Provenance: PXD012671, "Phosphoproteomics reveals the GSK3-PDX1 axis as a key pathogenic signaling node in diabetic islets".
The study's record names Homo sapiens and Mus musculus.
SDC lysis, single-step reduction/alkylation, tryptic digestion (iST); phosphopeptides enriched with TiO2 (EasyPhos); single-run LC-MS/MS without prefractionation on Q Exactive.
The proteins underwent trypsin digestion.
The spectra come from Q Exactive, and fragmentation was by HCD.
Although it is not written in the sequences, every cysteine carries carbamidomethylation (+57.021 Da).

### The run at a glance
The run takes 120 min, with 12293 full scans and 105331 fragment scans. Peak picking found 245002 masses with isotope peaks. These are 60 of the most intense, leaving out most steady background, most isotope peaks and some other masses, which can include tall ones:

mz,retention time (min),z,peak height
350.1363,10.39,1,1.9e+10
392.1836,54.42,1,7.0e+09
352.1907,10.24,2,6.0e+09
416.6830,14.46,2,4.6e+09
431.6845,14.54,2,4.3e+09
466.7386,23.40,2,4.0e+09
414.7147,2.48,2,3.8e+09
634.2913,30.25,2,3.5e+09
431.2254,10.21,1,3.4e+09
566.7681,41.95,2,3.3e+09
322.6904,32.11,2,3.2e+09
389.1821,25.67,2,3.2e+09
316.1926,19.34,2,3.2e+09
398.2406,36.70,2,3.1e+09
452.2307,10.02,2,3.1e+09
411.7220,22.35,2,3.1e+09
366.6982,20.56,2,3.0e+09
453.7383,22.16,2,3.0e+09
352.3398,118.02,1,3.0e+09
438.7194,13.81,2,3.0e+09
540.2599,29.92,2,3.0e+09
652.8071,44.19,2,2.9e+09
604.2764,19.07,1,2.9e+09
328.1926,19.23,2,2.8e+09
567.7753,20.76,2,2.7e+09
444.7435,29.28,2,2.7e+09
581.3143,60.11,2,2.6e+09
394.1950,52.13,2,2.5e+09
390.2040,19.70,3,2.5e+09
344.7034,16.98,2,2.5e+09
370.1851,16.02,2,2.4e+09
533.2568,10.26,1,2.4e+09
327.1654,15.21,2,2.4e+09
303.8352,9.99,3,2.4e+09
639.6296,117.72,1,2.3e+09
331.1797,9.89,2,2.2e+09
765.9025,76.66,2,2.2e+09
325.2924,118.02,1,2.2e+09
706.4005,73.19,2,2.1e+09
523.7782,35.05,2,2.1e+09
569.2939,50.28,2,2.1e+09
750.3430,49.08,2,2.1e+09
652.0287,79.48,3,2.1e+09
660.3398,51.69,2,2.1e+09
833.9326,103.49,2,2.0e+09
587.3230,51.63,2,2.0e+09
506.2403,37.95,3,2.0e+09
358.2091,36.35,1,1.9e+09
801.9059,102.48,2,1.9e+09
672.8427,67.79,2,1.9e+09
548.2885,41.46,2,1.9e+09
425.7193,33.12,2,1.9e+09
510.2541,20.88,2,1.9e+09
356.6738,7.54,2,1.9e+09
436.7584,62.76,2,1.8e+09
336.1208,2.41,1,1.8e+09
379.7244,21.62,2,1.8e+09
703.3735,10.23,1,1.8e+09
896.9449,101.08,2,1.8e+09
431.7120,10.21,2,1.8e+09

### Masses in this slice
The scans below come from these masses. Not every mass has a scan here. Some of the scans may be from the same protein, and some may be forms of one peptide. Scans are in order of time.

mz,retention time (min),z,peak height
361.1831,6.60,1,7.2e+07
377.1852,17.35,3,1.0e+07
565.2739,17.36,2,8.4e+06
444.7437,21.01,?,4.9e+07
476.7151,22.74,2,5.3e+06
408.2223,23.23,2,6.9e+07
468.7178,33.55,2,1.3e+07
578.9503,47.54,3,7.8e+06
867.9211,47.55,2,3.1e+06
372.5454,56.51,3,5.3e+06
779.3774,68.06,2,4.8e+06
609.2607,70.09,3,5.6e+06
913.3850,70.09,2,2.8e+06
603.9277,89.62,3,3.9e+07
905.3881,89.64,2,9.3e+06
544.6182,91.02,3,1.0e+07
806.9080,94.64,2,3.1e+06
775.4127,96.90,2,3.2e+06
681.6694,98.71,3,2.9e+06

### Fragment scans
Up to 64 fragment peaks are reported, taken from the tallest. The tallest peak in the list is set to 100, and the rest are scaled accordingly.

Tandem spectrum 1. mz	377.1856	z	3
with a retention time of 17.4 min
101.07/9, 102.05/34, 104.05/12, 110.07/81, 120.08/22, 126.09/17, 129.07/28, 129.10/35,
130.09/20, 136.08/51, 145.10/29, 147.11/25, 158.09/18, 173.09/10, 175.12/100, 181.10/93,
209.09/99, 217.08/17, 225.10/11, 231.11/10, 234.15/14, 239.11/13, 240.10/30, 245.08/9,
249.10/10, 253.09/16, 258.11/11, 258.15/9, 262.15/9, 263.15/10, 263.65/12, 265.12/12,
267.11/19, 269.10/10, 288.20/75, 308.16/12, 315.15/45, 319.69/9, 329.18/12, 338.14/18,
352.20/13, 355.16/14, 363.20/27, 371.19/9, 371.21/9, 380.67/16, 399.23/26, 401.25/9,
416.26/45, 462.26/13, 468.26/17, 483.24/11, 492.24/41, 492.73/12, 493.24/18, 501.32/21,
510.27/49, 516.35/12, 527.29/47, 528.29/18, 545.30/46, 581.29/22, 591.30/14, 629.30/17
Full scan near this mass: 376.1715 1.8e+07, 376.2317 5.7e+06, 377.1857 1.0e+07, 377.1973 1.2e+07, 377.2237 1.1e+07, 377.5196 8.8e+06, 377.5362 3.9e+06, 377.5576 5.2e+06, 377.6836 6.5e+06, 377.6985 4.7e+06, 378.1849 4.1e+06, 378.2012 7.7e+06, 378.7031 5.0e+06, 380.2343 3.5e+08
Sequence: QQLMHETSR
Estimated confidence: 0.99
Other contenders: none
From: Coiled-coil domain-containing protein 90B, mitochondrial (CCDC90B, Q9GZT6)
Annotated peaks: 175.12 [y(1) +R] | 262.15 [y(2) +S] | 363.20 [y(3) +T] | 492.24 [y(4) +E] | 629.30 [y(5) +H] | 315.15 [y(5) 2+] | 380.67 [y(6) 2+ +M] | 158.09 [y(1)-NH3] | 492.73 [y(8)-NH3 2+] | 239.11 [b(2)-H2O] | 240.10 [b(2)-NH3] | 352.20 [b(3)-H2O] | 483.24 [b(4)-H2O] | 101.07 [a(1)] | 102.05 [Imm-E] | 104.05 [Imm-M] | 110.07 [Imm-H]

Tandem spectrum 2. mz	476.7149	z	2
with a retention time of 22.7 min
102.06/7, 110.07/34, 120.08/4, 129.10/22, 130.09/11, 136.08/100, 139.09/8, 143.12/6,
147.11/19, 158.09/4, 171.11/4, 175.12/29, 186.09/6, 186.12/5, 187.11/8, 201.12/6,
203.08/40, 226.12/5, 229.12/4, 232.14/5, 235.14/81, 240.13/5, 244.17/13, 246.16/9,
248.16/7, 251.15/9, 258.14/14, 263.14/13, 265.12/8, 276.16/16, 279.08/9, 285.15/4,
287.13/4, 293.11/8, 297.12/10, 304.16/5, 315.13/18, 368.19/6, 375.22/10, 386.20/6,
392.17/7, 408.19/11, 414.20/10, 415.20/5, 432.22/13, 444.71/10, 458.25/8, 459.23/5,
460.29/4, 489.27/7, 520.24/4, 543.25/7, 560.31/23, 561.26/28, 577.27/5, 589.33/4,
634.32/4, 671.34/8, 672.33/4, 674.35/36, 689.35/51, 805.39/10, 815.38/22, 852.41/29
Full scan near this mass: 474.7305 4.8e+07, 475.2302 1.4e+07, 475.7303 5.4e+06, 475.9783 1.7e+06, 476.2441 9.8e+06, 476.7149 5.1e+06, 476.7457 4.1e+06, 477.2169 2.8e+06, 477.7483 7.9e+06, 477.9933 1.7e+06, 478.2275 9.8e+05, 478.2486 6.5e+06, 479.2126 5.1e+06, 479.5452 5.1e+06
Sequence: M(+15.99)MLEQER
Estimated confidence: 0.95
Other contenders: none
From: Kinesin-1 heavy chain (KIF5B, P33176)
Annotated peaks: 175.12 [y(1) +R] | 304.16 [y(2) +E] | 432.22 [y(3) +Q] | 561.26 [y(4) +E] | 674.35 [y(5) +L] | 805.39 [y(6) +M] | 279.08 [b(2) +M(+15.99)M] | 392.17 [b(3) +L] | 158.09 [y(1)-NH3] | 287.13 [y(2)-NH3] | 415.20 [y(3)-NH3] | 543.25 [y(4)-H2O] | 444.71 [precursor-CH4SO 2+] | 102.06 [Imm-E]
Likely interfering peptide: VYEANVEK [z=2] - 147.11 [y(1)] | 263.14 [b(2)] | 276.16 [y(2)] | 375.22 [y(3)] | 489.27 [y(4)] | 560.31 [y(5)] | 689.35 [y(6)] | 852.41 [y(7)]

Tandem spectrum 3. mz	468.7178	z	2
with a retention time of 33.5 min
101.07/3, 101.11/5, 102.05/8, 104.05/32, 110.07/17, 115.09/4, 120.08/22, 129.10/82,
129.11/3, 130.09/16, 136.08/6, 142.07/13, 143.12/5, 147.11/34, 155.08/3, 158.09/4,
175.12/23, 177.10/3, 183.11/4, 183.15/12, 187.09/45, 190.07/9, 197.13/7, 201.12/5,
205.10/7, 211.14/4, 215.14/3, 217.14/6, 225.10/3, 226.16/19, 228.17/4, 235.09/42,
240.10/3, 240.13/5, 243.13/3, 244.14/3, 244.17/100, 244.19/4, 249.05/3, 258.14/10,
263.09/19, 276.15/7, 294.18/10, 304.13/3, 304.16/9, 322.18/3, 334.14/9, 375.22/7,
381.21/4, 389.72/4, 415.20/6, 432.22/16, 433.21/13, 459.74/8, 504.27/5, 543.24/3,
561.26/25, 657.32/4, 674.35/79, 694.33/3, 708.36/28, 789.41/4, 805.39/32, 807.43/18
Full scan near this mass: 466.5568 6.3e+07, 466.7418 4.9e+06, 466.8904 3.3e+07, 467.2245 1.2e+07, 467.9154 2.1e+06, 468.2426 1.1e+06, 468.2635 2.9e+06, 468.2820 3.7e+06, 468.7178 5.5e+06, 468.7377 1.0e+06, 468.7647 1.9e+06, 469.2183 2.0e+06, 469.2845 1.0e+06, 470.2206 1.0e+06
Compared with scan 2, the neutral mass is about 15.99 Da lighter. Recurring here: that scan's y(1), y(2), y(3), y(4), y(5) and y(6). Shifted by that mass: that scan's b(2) to 263.09.
Sequence: MMLEQER
Estimated confidence: 0.99
Other contenders: none
From: Kinesin-1 heavy chain (KIF5B, P33176)
Annotated peaks: 175.12 [y(1) +R] | 304.16 [y(2) +E] | 432.22 [y(3) +Q] | 561.26 [y(4) +E] | 674.35 [y(5) +L] | 805.39 [y(6) +M] | 263.09 [b(2) +MM] | 158.09 [y(1)-NH3] | 415.20 [y(3)-NH3] | 543.24 [y(4)-H2O] | 657.32 [y(5)-NH3] | 235.09 [a(2)] | 101.07 [Imm-Q] | 102.05 [Imm-E] | 104.05 [Imm-M] | 129.11 [Imm-R]

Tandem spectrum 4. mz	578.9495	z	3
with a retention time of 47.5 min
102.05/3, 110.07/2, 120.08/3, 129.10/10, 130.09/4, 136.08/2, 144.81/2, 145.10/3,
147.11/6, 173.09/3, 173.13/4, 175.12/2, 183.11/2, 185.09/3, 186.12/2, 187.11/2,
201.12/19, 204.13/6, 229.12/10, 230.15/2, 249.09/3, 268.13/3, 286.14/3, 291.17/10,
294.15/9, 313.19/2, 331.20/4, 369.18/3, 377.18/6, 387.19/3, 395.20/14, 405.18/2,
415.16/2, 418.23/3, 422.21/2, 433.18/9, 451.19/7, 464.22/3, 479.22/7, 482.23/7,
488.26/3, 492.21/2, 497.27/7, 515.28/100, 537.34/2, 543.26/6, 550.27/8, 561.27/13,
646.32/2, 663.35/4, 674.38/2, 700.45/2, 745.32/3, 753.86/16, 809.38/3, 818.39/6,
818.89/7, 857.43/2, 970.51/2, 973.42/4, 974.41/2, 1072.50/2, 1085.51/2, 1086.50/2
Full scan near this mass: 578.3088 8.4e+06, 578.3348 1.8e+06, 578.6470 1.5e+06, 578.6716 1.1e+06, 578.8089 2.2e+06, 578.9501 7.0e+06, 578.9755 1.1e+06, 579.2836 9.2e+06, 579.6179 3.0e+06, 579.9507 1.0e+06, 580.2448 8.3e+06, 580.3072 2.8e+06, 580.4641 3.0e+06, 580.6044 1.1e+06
Sequence: VESQEREDVLAGMSGK
Estimated confidence: 0.99
Other contenders: none
From: DNA topoisomerase 2-beta (TOP2B, Q02880)
Annotated peaks: 147.11 [y(1) +K] | 204.13 [y(2) +G] | 291.17 [y(3) +S] | 422.21 [y(4) +M] | 479.22 [y(5) +G] | 550.27 [y(6) +A] | 663.35 [y(7) +L] | 646.32 [y(12) 2+] | 753.86 [y(14) 2+ +SQ] | 818.39 [y(15) 2+ +E] | 229.12 [b(2) +VE] | 973.42 [b(8)] | 1072.50 [b(9) +V] | 129.10 [y(1)-H2O] | 130.09 [y(1)-NH3] | 186.12 [y(2)-H2O] | 187.11 [y(2)-NH3] | 405.18 [y(4)-NH3] | 809.38 [y(15)-H2O 2+] | 201.12 [a(2)] | 102.05 [Imm-E] | 818.89 [y(15) 2+ M+1]

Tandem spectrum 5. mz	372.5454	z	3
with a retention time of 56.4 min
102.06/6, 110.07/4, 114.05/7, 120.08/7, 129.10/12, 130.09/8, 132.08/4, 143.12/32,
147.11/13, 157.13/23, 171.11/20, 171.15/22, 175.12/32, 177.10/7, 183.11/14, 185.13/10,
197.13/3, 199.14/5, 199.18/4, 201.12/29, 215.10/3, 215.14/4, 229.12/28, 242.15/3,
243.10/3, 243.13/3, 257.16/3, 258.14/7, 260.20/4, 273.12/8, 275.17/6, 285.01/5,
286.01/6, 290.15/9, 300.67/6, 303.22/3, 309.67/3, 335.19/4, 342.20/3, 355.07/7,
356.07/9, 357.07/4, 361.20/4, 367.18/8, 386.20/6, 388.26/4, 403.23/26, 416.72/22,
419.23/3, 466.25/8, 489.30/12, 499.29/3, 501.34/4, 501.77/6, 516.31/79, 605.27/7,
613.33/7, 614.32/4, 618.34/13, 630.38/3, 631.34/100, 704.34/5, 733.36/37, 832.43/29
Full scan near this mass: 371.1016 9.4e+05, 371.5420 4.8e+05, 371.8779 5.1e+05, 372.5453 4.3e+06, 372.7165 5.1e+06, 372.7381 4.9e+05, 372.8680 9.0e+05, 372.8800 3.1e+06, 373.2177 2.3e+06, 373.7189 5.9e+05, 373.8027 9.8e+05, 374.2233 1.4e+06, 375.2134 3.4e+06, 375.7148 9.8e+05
Sequence: LAVVDEWRK
Estimated confidence: 0.99
Other contenders: none
From: N-acylneuraminate cytidylyltransferase (CMAS, Q8NFW8)
Annotated peaks: 147.11 [y(1) +K] | 303.22 [y(2) +R] | 489.30 [y(3) +W] | 618.34 [y(4) +E] | 309.67 [y(4) 2+] | 733.36 [y(5) +D] | 367.18 [y(5) 2+] | 832.43 [y(6) +V] | 416.72 [y(6) 2+] | 466.25 [y(7) 2+ +V] | 501.77 [y(8) 2+ +A] | 185.13 [b(2) +LA] | 129.10 [y(1)-H2O] | 130.09 [y(1)-NH3] | 300.67 [y(4)-H2O 2+] | 157.13 [a(2)] | 102.06 [Imm-E]

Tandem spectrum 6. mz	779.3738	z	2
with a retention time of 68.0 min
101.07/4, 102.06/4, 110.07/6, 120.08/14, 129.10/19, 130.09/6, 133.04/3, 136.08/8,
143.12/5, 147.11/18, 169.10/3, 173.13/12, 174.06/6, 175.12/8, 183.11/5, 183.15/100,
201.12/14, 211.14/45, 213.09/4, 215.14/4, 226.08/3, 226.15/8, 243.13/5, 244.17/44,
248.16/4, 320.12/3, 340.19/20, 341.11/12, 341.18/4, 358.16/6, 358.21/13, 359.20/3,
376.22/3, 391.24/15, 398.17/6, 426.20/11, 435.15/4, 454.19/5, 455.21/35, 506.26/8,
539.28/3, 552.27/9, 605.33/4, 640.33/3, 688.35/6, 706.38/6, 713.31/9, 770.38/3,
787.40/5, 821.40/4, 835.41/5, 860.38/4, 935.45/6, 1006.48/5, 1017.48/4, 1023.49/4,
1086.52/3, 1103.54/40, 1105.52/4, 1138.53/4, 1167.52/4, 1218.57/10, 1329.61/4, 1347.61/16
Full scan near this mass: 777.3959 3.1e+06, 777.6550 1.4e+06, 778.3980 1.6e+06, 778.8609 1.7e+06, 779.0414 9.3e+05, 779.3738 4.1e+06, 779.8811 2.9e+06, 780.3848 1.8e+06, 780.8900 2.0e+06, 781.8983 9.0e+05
Sequence: PIEDPANDTVDFPK
Estimated confidence: 0.99
Other contenders: none
From: Catenin delta-1 (CTNND1, O60716)
Annotated peaks: 147.11 [y(1) +K] | 244.17 [y(2) +P] | 391.24 [y(3) +F] | 506.26 [y(4) +D] | 605.33 [y(5) +V] | 706.38 [y(6) +T] | 821.40 [y(7) +D] | 935.45 [y(8) +N] | 1006.48 [y(9) +A] | 1103.54 [y(10) +P] | 1218.57 [y(11) +D] | 1347.61 [y(12) +E] | 211.14 [b(2) +PI] | 340.19 [b(3) +E] | 455.21 [b(4) +D] | 552.27 [b(5) +P] | 1167.52 [b(11)] | 129.10 [y(1)-H2O] | 130.09 [y(1)-NH3] | 226.15 [y(2)-H2O] | 1329.61 [y(12)-H2O] | 183.15 [a(2)] | 770.38 [precursor-H2O 2+] | 169.10 [internal PA] | 173.13 [internal TV-CO] | 183.11 [internal TV-H2O] | 201.12 [internal TV] | 213.09 [internal DP] | 215.14 [internal IE-CO] | 243.13 [internal IE] | 358.16 [internal IED] | 398.17 [internal DPAN] | 102.06 [Imm-E] | 120.08 [Imm-F]

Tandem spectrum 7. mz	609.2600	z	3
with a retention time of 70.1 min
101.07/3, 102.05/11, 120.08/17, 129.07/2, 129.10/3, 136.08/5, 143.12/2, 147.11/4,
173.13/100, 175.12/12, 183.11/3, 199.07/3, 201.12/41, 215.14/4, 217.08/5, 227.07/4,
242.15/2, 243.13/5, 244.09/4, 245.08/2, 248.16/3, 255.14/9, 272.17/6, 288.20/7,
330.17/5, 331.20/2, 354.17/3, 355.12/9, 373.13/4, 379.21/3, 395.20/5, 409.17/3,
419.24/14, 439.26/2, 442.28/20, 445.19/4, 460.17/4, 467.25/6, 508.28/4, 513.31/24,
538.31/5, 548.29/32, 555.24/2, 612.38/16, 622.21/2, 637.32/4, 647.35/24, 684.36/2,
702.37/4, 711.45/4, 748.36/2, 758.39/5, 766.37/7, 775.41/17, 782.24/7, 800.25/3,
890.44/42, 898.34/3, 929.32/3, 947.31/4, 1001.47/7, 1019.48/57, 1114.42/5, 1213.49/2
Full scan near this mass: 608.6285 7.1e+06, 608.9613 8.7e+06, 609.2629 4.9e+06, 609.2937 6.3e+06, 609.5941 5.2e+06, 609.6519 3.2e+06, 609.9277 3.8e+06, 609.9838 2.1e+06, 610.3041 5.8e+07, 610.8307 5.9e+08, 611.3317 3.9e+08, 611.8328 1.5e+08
Sequence: EEEHDCFLEEIM(+15.99)TK
Estimated confidence: 0.90
Other contenders: none
From: Inosine-5'-monophosphate dehydrogenase 2 (IMPDH2, P12268)
Annotated peaks: 147.11 [y(1) +K] | 248.16 [y(2) +T] | 395.20 [y(3) +M(+15.99)] | 508.28 [y(4) +I] | 637.32 [y(5) +E] | 766.37 [y(6) +E] | 800.25 [b(6)] | 947.31 [b(7) +F] | 129.10 [y(1)-H2O] | 331.20 [y(3)-CH4SO] | 702.37 [y(6)-CH4SO] | 748.36 [y(6)-H2O] | 622.21 [b(5)-H2O] | 782.24 [b(6)-H2O] | 929.32 [b(7)-H2O] | 102.05 [a(1)] | 120.08 [Imm-F]
Likely interfering peptide: GQDHCGIESEVVAGIPR [z=3] - 175.12 [y(1)] | 272.17 [y(2)] | 442.28 [y(4)] | 513.31 [y(5)] | 612.38 [y(6)] | 711.45 [y(7)]

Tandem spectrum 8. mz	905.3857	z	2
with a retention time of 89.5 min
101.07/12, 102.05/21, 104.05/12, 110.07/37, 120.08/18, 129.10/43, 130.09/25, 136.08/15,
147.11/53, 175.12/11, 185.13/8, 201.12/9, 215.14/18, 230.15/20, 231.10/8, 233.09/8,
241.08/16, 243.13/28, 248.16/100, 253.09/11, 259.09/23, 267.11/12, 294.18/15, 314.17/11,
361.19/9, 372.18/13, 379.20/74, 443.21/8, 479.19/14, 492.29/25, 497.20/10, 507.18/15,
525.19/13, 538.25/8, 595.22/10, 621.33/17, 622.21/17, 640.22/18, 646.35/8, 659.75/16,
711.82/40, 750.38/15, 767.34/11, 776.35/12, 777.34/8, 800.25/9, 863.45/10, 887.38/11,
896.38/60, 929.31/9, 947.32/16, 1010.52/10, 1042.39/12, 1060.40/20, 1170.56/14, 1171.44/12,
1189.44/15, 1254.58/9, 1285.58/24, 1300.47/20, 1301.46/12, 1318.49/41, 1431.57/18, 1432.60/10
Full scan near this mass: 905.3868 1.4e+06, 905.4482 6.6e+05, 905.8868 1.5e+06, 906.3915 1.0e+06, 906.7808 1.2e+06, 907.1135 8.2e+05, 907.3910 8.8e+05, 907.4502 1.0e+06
Against scan 7, the neutral mass is about 16.00 Da lighter. The peaks in common include that scan's b(6), b(7), y(1) and y(2). Shifted by that mass: scan 7's y(3) to 379.20, y(4) to 492.29, y(5) to 621.33, y(6) to 750.38.
Sequence: EEEHDCFLEEIMTK
Estimated confidence: 0.99
Other contenders: none
From: Inosine-5'-monophosphate dehydrogenase 2 (IMPDH2, P12268)
Annotated peaks: 147.11 [y(1) +K] | 248.16 [y(2) +T] | 379.20 [y(3) +M] | 492.29 [y(4) +I] | 621.33 [y(5) +E] | 750.38 [y(6) +E] | 863.45 [y(7) +L] | 1010.52 [y(8) +F] | 1170.56 [y(9) +C] | 1285.58 [y(10) +D] | 711.82 [y(11) 2+ +H] | 776.35 [y(12) 2+ +E] | 259.09 [b(2) +EE] | 525.19 [b(4) +EH] | 640.22 [b(5) +D] | 800.25 [b(6) +C] | 947.32 [b(7) +F] | 1060.40 [b(8) +L] | 1189.44 [b(9) +E] | 595.22 [b(9) 2+] | 1318.49 [b(10) +E] | 659.75 [b(10) 2+] | 1431.57 [b(11) +I] | 129.10 [y(1)-H2O] | 130.09 [y(1)-NH3] | 230.15 [y(2)-H2O] | 361.19 [y(3)-H2O] | 767.34 [y(12)-H2O 2+] | 241.08 [b(2)-H2O] | 507.18 [b(4)-H2O] | 622.21 [b(5)-H2O] | 929.31 [b(7)-H2O] | 1042.39 [b(8)-H2O] | 1171.44 [b(9)-H2O] | 1300.47 [b(10)-H2O] | 102.05 [a(1)] | 231.10 [a(2)] | 497.20 [a(4)] | 896.38 [precursor-H2O 2+] | 215.14 [internal LE-CO] | 233.09 [internal MT] | 243.13 [internal LE] | 253.09 [internal HD] | 267.11 [internal EH] | 372.18 [internal LEE] | 104.05 [Imm-M] | 110.07 [Imm-H] | 120.08 [Imm-F]

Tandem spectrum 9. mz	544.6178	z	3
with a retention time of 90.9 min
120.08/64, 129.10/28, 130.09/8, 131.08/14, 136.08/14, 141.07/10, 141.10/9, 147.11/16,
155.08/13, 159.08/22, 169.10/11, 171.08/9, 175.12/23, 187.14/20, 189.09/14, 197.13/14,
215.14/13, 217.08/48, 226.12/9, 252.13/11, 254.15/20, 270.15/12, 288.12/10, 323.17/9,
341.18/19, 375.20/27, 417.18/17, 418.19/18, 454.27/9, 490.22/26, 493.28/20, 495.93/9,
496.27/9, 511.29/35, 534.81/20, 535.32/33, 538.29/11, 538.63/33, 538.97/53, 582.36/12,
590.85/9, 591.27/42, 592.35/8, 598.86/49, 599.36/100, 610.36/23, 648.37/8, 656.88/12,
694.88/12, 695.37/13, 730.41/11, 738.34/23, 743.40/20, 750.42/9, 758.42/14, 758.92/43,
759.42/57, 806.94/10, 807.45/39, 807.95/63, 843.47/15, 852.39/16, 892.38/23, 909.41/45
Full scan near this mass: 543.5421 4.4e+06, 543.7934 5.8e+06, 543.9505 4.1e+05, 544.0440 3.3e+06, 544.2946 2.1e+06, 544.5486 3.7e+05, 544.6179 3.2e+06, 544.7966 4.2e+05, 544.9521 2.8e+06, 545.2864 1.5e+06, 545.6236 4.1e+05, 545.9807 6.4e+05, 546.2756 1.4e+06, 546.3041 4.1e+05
Sequence: PATAIGVIGNFTDAER
Estimated confidence: 0.99
Other contenders: none
From: Kinesin-1 heavy chain (KIF5B, P33176)
Annotated peaks: 175.12 [y(1) +R] | 375.20 [y(3) +AE] | 490.22 [y(4) +D] | 591.27 [y(5) +T] | 738.34 [y(6) +F] | 852.39 [y(7) +N] | 909.41 [y(8) +G] | 169.10 [b(2) +PA] | 270.15 [b(3) +T] | 341.18 [b(4) +A] | 454.27 [b(5) +I] | 511.29 [b(6) +G] | 610.36 [b(7) +V] | 418.19 [y(7)-NH3 2+] | 892.38 [y(8)-NH3] | 252.13 [b(3)-H2O] | 323.17 [b(4)-H2O] | 493.28 [b(6)-H2O] | 592.35 [b(7)-H2O] | 141.10 [a(2)] | 582.36 [a(7)] | 288.12 [internal TDA] | 120.08 [Imm-F]

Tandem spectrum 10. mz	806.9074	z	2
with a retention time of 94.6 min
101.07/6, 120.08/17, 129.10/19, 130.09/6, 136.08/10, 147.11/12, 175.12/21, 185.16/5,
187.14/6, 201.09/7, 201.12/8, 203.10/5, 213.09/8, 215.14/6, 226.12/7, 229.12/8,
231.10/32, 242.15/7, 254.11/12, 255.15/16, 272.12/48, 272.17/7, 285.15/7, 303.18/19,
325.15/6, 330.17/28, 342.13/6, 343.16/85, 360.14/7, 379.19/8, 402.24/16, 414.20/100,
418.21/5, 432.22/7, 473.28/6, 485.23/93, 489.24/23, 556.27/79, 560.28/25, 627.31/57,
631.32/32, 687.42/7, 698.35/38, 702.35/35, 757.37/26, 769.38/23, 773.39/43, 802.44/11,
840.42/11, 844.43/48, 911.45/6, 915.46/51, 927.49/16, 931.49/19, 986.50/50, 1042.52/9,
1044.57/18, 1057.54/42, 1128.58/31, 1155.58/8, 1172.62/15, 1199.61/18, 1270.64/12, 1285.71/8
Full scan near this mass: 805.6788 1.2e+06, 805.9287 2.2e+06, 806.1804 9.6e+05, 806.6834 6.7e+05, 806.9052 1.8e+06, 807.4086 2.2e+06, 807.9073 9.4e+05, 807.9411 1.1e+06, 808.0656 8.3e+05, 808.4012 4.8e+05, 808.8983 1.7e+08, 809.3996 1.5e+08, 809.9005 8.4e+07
Sequence: (+42.01)-GTAAAAAAAAAAAAAGEGAR
Estimated confidence: 0.99
Other contenders: none
From: Magnesium transporter NIPA1 (NIPA1, Q7RTP0)
Annotated peaks: 175.12 [y(1) +R] | 303.18 [y(3) +GA] | 432.22 [y(4) +E] | 489.24 [y(5) +G] | 560.28 [y(6) +A] | 631.32 [y(7) +A] | 702.35 [y(8) +A] | 773.39 [y(9) +A] | 844.43 [y(10) +A] | 915.46 [y(11) +A] | 986.50 [y(12) +A] | 1057.54 [y(13) +A] | 1128.58 [y(14) +A] | 1199.61 [y(15) +A] | 1270.64 [y(16) +A] | 201.09 [b(2) +(+42.01)-GT] | 272.12 [b(3) +A] | 343.16 [b(4) +A] | 414.20 [b(5) +A] | 485.23 [b(6) +A] | 556.27 [b(7) +A] | 627.31 [b(8) +A] | 698.35 [b(9) +A] | 769.38 [b(10) +A] | 840.42 [b(11) +A] | 911.45 [b(12) +A] | 254.11 [b(3)-H2O] | 325.15 [b(4)-H2O] | 285.15 [internal AAAA]

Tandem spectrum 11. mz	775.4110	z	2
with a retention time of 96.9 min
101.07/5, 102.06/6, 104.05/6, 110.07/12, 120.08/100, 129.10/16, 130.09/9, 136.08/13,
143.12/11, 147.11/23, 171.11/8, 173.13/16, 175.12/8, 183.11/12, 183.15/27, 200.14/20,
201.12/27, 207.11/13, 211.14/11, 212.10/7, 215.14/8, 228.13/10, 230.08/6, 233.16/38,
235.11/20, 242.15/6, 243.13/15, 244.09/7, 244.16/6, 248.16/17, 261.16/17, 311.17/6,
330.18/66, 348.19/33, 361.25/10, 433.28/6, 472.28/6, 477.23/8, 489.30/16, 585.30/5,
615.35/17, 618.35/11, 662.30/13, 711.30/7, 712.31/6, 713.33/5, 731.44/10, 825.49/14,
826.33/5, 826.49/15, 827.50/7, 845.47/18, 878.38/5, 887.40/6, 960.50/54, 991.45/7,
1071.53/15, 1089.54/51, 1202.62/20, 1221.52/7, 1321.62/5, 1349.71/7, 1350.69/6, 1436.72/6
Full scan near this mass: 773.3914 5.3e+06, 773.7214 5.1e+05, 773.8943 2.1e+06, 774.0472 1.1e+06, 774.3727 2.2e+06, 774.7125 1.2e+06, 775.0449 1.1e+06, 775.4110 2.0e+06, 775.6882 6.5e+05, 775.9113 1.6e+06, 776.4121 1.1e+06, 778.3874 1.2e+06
Sequence: ISFLEN(+0.98)NLEQLTK
Estimated confidence: 0.95
Other contenders: none
From: Kinesin-1 heavy chain (KIF5B, P33176) (or a close relative)
Annotated peaks: 147.11 [y(1) +K] | 248.16 [y(2) +T] | 361.25 [y(3) +L] | 489.30 [y(4) +Q] | 618.35 [y(5) +E] | 731.44 [y(6) +L] | 845.47 [y(7) +N] | 960.50 [y(8) +N(+0.98)] | 1089.54 [y(9) +E] | 1202.62 [y(10) +L] | 1436.72 [y(12) +SF] | 201.12 [b(2) +IS] | 348.19 [b(3) +F] | 129.10 [y(1)-H2O] | 130.09 [y(1)-NH3] | 472.28 [y(4)-NH3] | 1071.53 [y(9)-H2O] | 183.11 [b(2)-H2O] | 330.18 [b(3)-H2O] | 173.13 [a(2)] | 200.14 [internal NL-CO] | 207.11 [internal SF-CO] | 215.14 [internal LT] | 228.13 [internal NL] | 230.08 [internal N(+0.98)N] | 233.16 [internal FL-CO] | 235.11 [internal SF] | 242.15 [internal QL] | 243.13 [internal LE] | 261.16 [internal FL] | 477.23 [internal SFLE] | 101.07 [Imm-Q] | 102.06 [Imm-E] | 120.08 [Imm-F]

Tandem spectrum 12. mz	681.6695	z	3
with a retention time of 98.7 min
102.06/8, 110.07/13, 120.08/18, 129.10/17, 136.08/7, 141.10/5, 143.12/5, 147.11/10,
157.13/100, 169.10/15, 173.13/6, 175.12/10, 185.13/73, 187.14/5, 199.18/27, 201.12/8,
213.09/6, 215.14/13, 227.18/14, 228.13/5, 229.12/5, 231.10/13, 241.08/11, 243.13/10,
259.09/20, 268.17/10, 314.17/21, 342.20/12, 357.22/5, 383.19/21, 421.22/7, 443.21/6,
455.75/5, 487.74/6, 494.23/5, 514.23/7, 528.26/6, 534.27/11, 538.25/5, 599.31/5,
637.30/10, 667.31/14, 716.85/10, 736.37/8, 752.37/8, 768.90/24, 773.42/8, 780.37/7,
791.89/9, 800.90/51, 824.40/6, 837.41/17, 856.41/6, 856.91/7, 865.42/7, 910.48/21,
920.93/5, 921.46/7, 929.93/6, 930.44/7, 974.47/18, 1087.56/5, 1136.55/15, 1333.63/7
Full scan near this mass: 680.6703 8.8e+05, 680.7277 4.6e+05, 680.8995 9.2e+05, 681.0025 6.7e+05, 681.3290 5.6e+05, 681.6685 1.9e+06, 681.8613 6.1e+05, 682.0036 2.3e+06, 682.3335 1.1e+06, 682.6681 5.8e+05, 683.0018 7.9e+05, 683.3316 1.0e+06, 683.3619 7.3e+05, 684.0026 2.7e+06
Sequence: ALEEPAVDMLHTVTDM(+15.99)VR
Estimated confidence: 0.99
Other contenders: none
From: Interferon-induced GTP-binding protein Mx1 (MX1, P20591)
Annotated peaks: 175.12 [y(1) +R] | 421.22 [y(3) +M(+15.99)V] | 637.30 [y(5) +TD] | 736.37 [y(6) +V] | 837.41 [y(7) +T] | 974.47 [y(8) +H] | 487.74 [y(8) 2+] | 1087.56 [y(9) +L] | 1333.63 [y(11) +DM] | 667.31 [y(11) 2+] | 716.85 [y(12) 2+ +V] | 752.37 [y(13) 2+ +A] | 800.90 [y(14) 2+ +P] | 865.42 [y(15) 2+ +E] | 929.93 [y(16) 2+ +E] | 185.13 [b(2) +AL] | 314.17 [b(3) +E] | 443.21 [b(4) +E] | 357.22 [y(3)-CH4SO] | 773.42 [y(7)-CH4SO] | 768.90 [y(14)-CH4SO 2+] | 791.89 [y(14)-H2O 2+] | 856.41 [y(15)-H2O 2+] | 856.91 [y(15)-NH3 2+] | 920.93 [y(16)-H2O 2+] | 157.13 [a(2)] | 141.10 [internal PA-CO] | 169.10 [internal PA] | 173.13 [internal TV-CO] | 201.12 [internal TV] | 215.14 [internal LE-CO] | 231.10 [internal EE-CO] | 241.08 [internal EE-H2O] | 243.13 [internal LE] | 259.09 [internal EE] | 268.17 [internal PAV] | 383.19 [internal PAVD] | 514.23 [internal PAVDM] | 102.06 [Imm-E] | 110.07 [Imm-H]

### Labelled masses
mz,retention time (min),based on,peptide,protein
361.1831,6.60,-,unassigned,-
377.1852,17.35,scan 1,QQLMHETSR,CCDC90B
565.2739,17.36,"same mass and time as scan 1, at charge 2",QQLMHETSR,CCDC90B
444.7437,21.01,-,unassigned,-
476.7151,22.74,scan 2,M(+15.99)MLEQER,KIF5B
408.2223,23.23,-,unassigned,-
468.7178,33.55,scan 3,MMLEQER,KIF5B
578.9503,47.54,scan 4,VESQEREDVLAGMSGK,TOP2B
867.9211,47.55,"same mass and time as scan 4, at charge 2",VESQEREDVLAGMSGK,TOP2B
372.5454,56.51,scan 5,LAVVDEWRK,CMAS
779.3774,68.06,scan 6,PIEDPANDTVDFPK,CTNND1
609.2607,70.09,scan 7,EEEHDCFLEEIM(+15.99)TK,IMPDH2
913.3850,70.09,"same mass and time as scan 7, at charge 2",EEEHDCFLEEIM(+15.99)TK,IMPDH2
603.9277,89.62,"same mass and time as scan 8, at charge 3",EEEHDCFLEEIMTK,IMPDH2
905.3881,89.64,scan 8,EEEHDCFLEEIMTK,IMPDH2
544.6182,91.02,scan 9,PATAIGVIGNFTDAER,KIF5B
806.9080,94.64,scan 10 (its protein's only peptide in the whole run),(+42.01)-GTAAAAAAAAAAAAAGEGAR,NIPA1 (rests on one peptide)
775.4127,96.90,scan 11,ISFLEN(+0.98)NLEQLTK,KIF5B (or a close relative)
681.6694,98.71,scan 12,ALEEPAVDMLHTVTDM(+15.99)VR,MX1

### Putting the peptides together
- Scans 2, 3, 9 and 11: 3 peptides of Kinesin-1 heavy chain (KIF5B, P33176). These scans cover residues 403-418, 740-746 and 832-844 of its 963 residues. 1 of the peptides could also come from a close relative.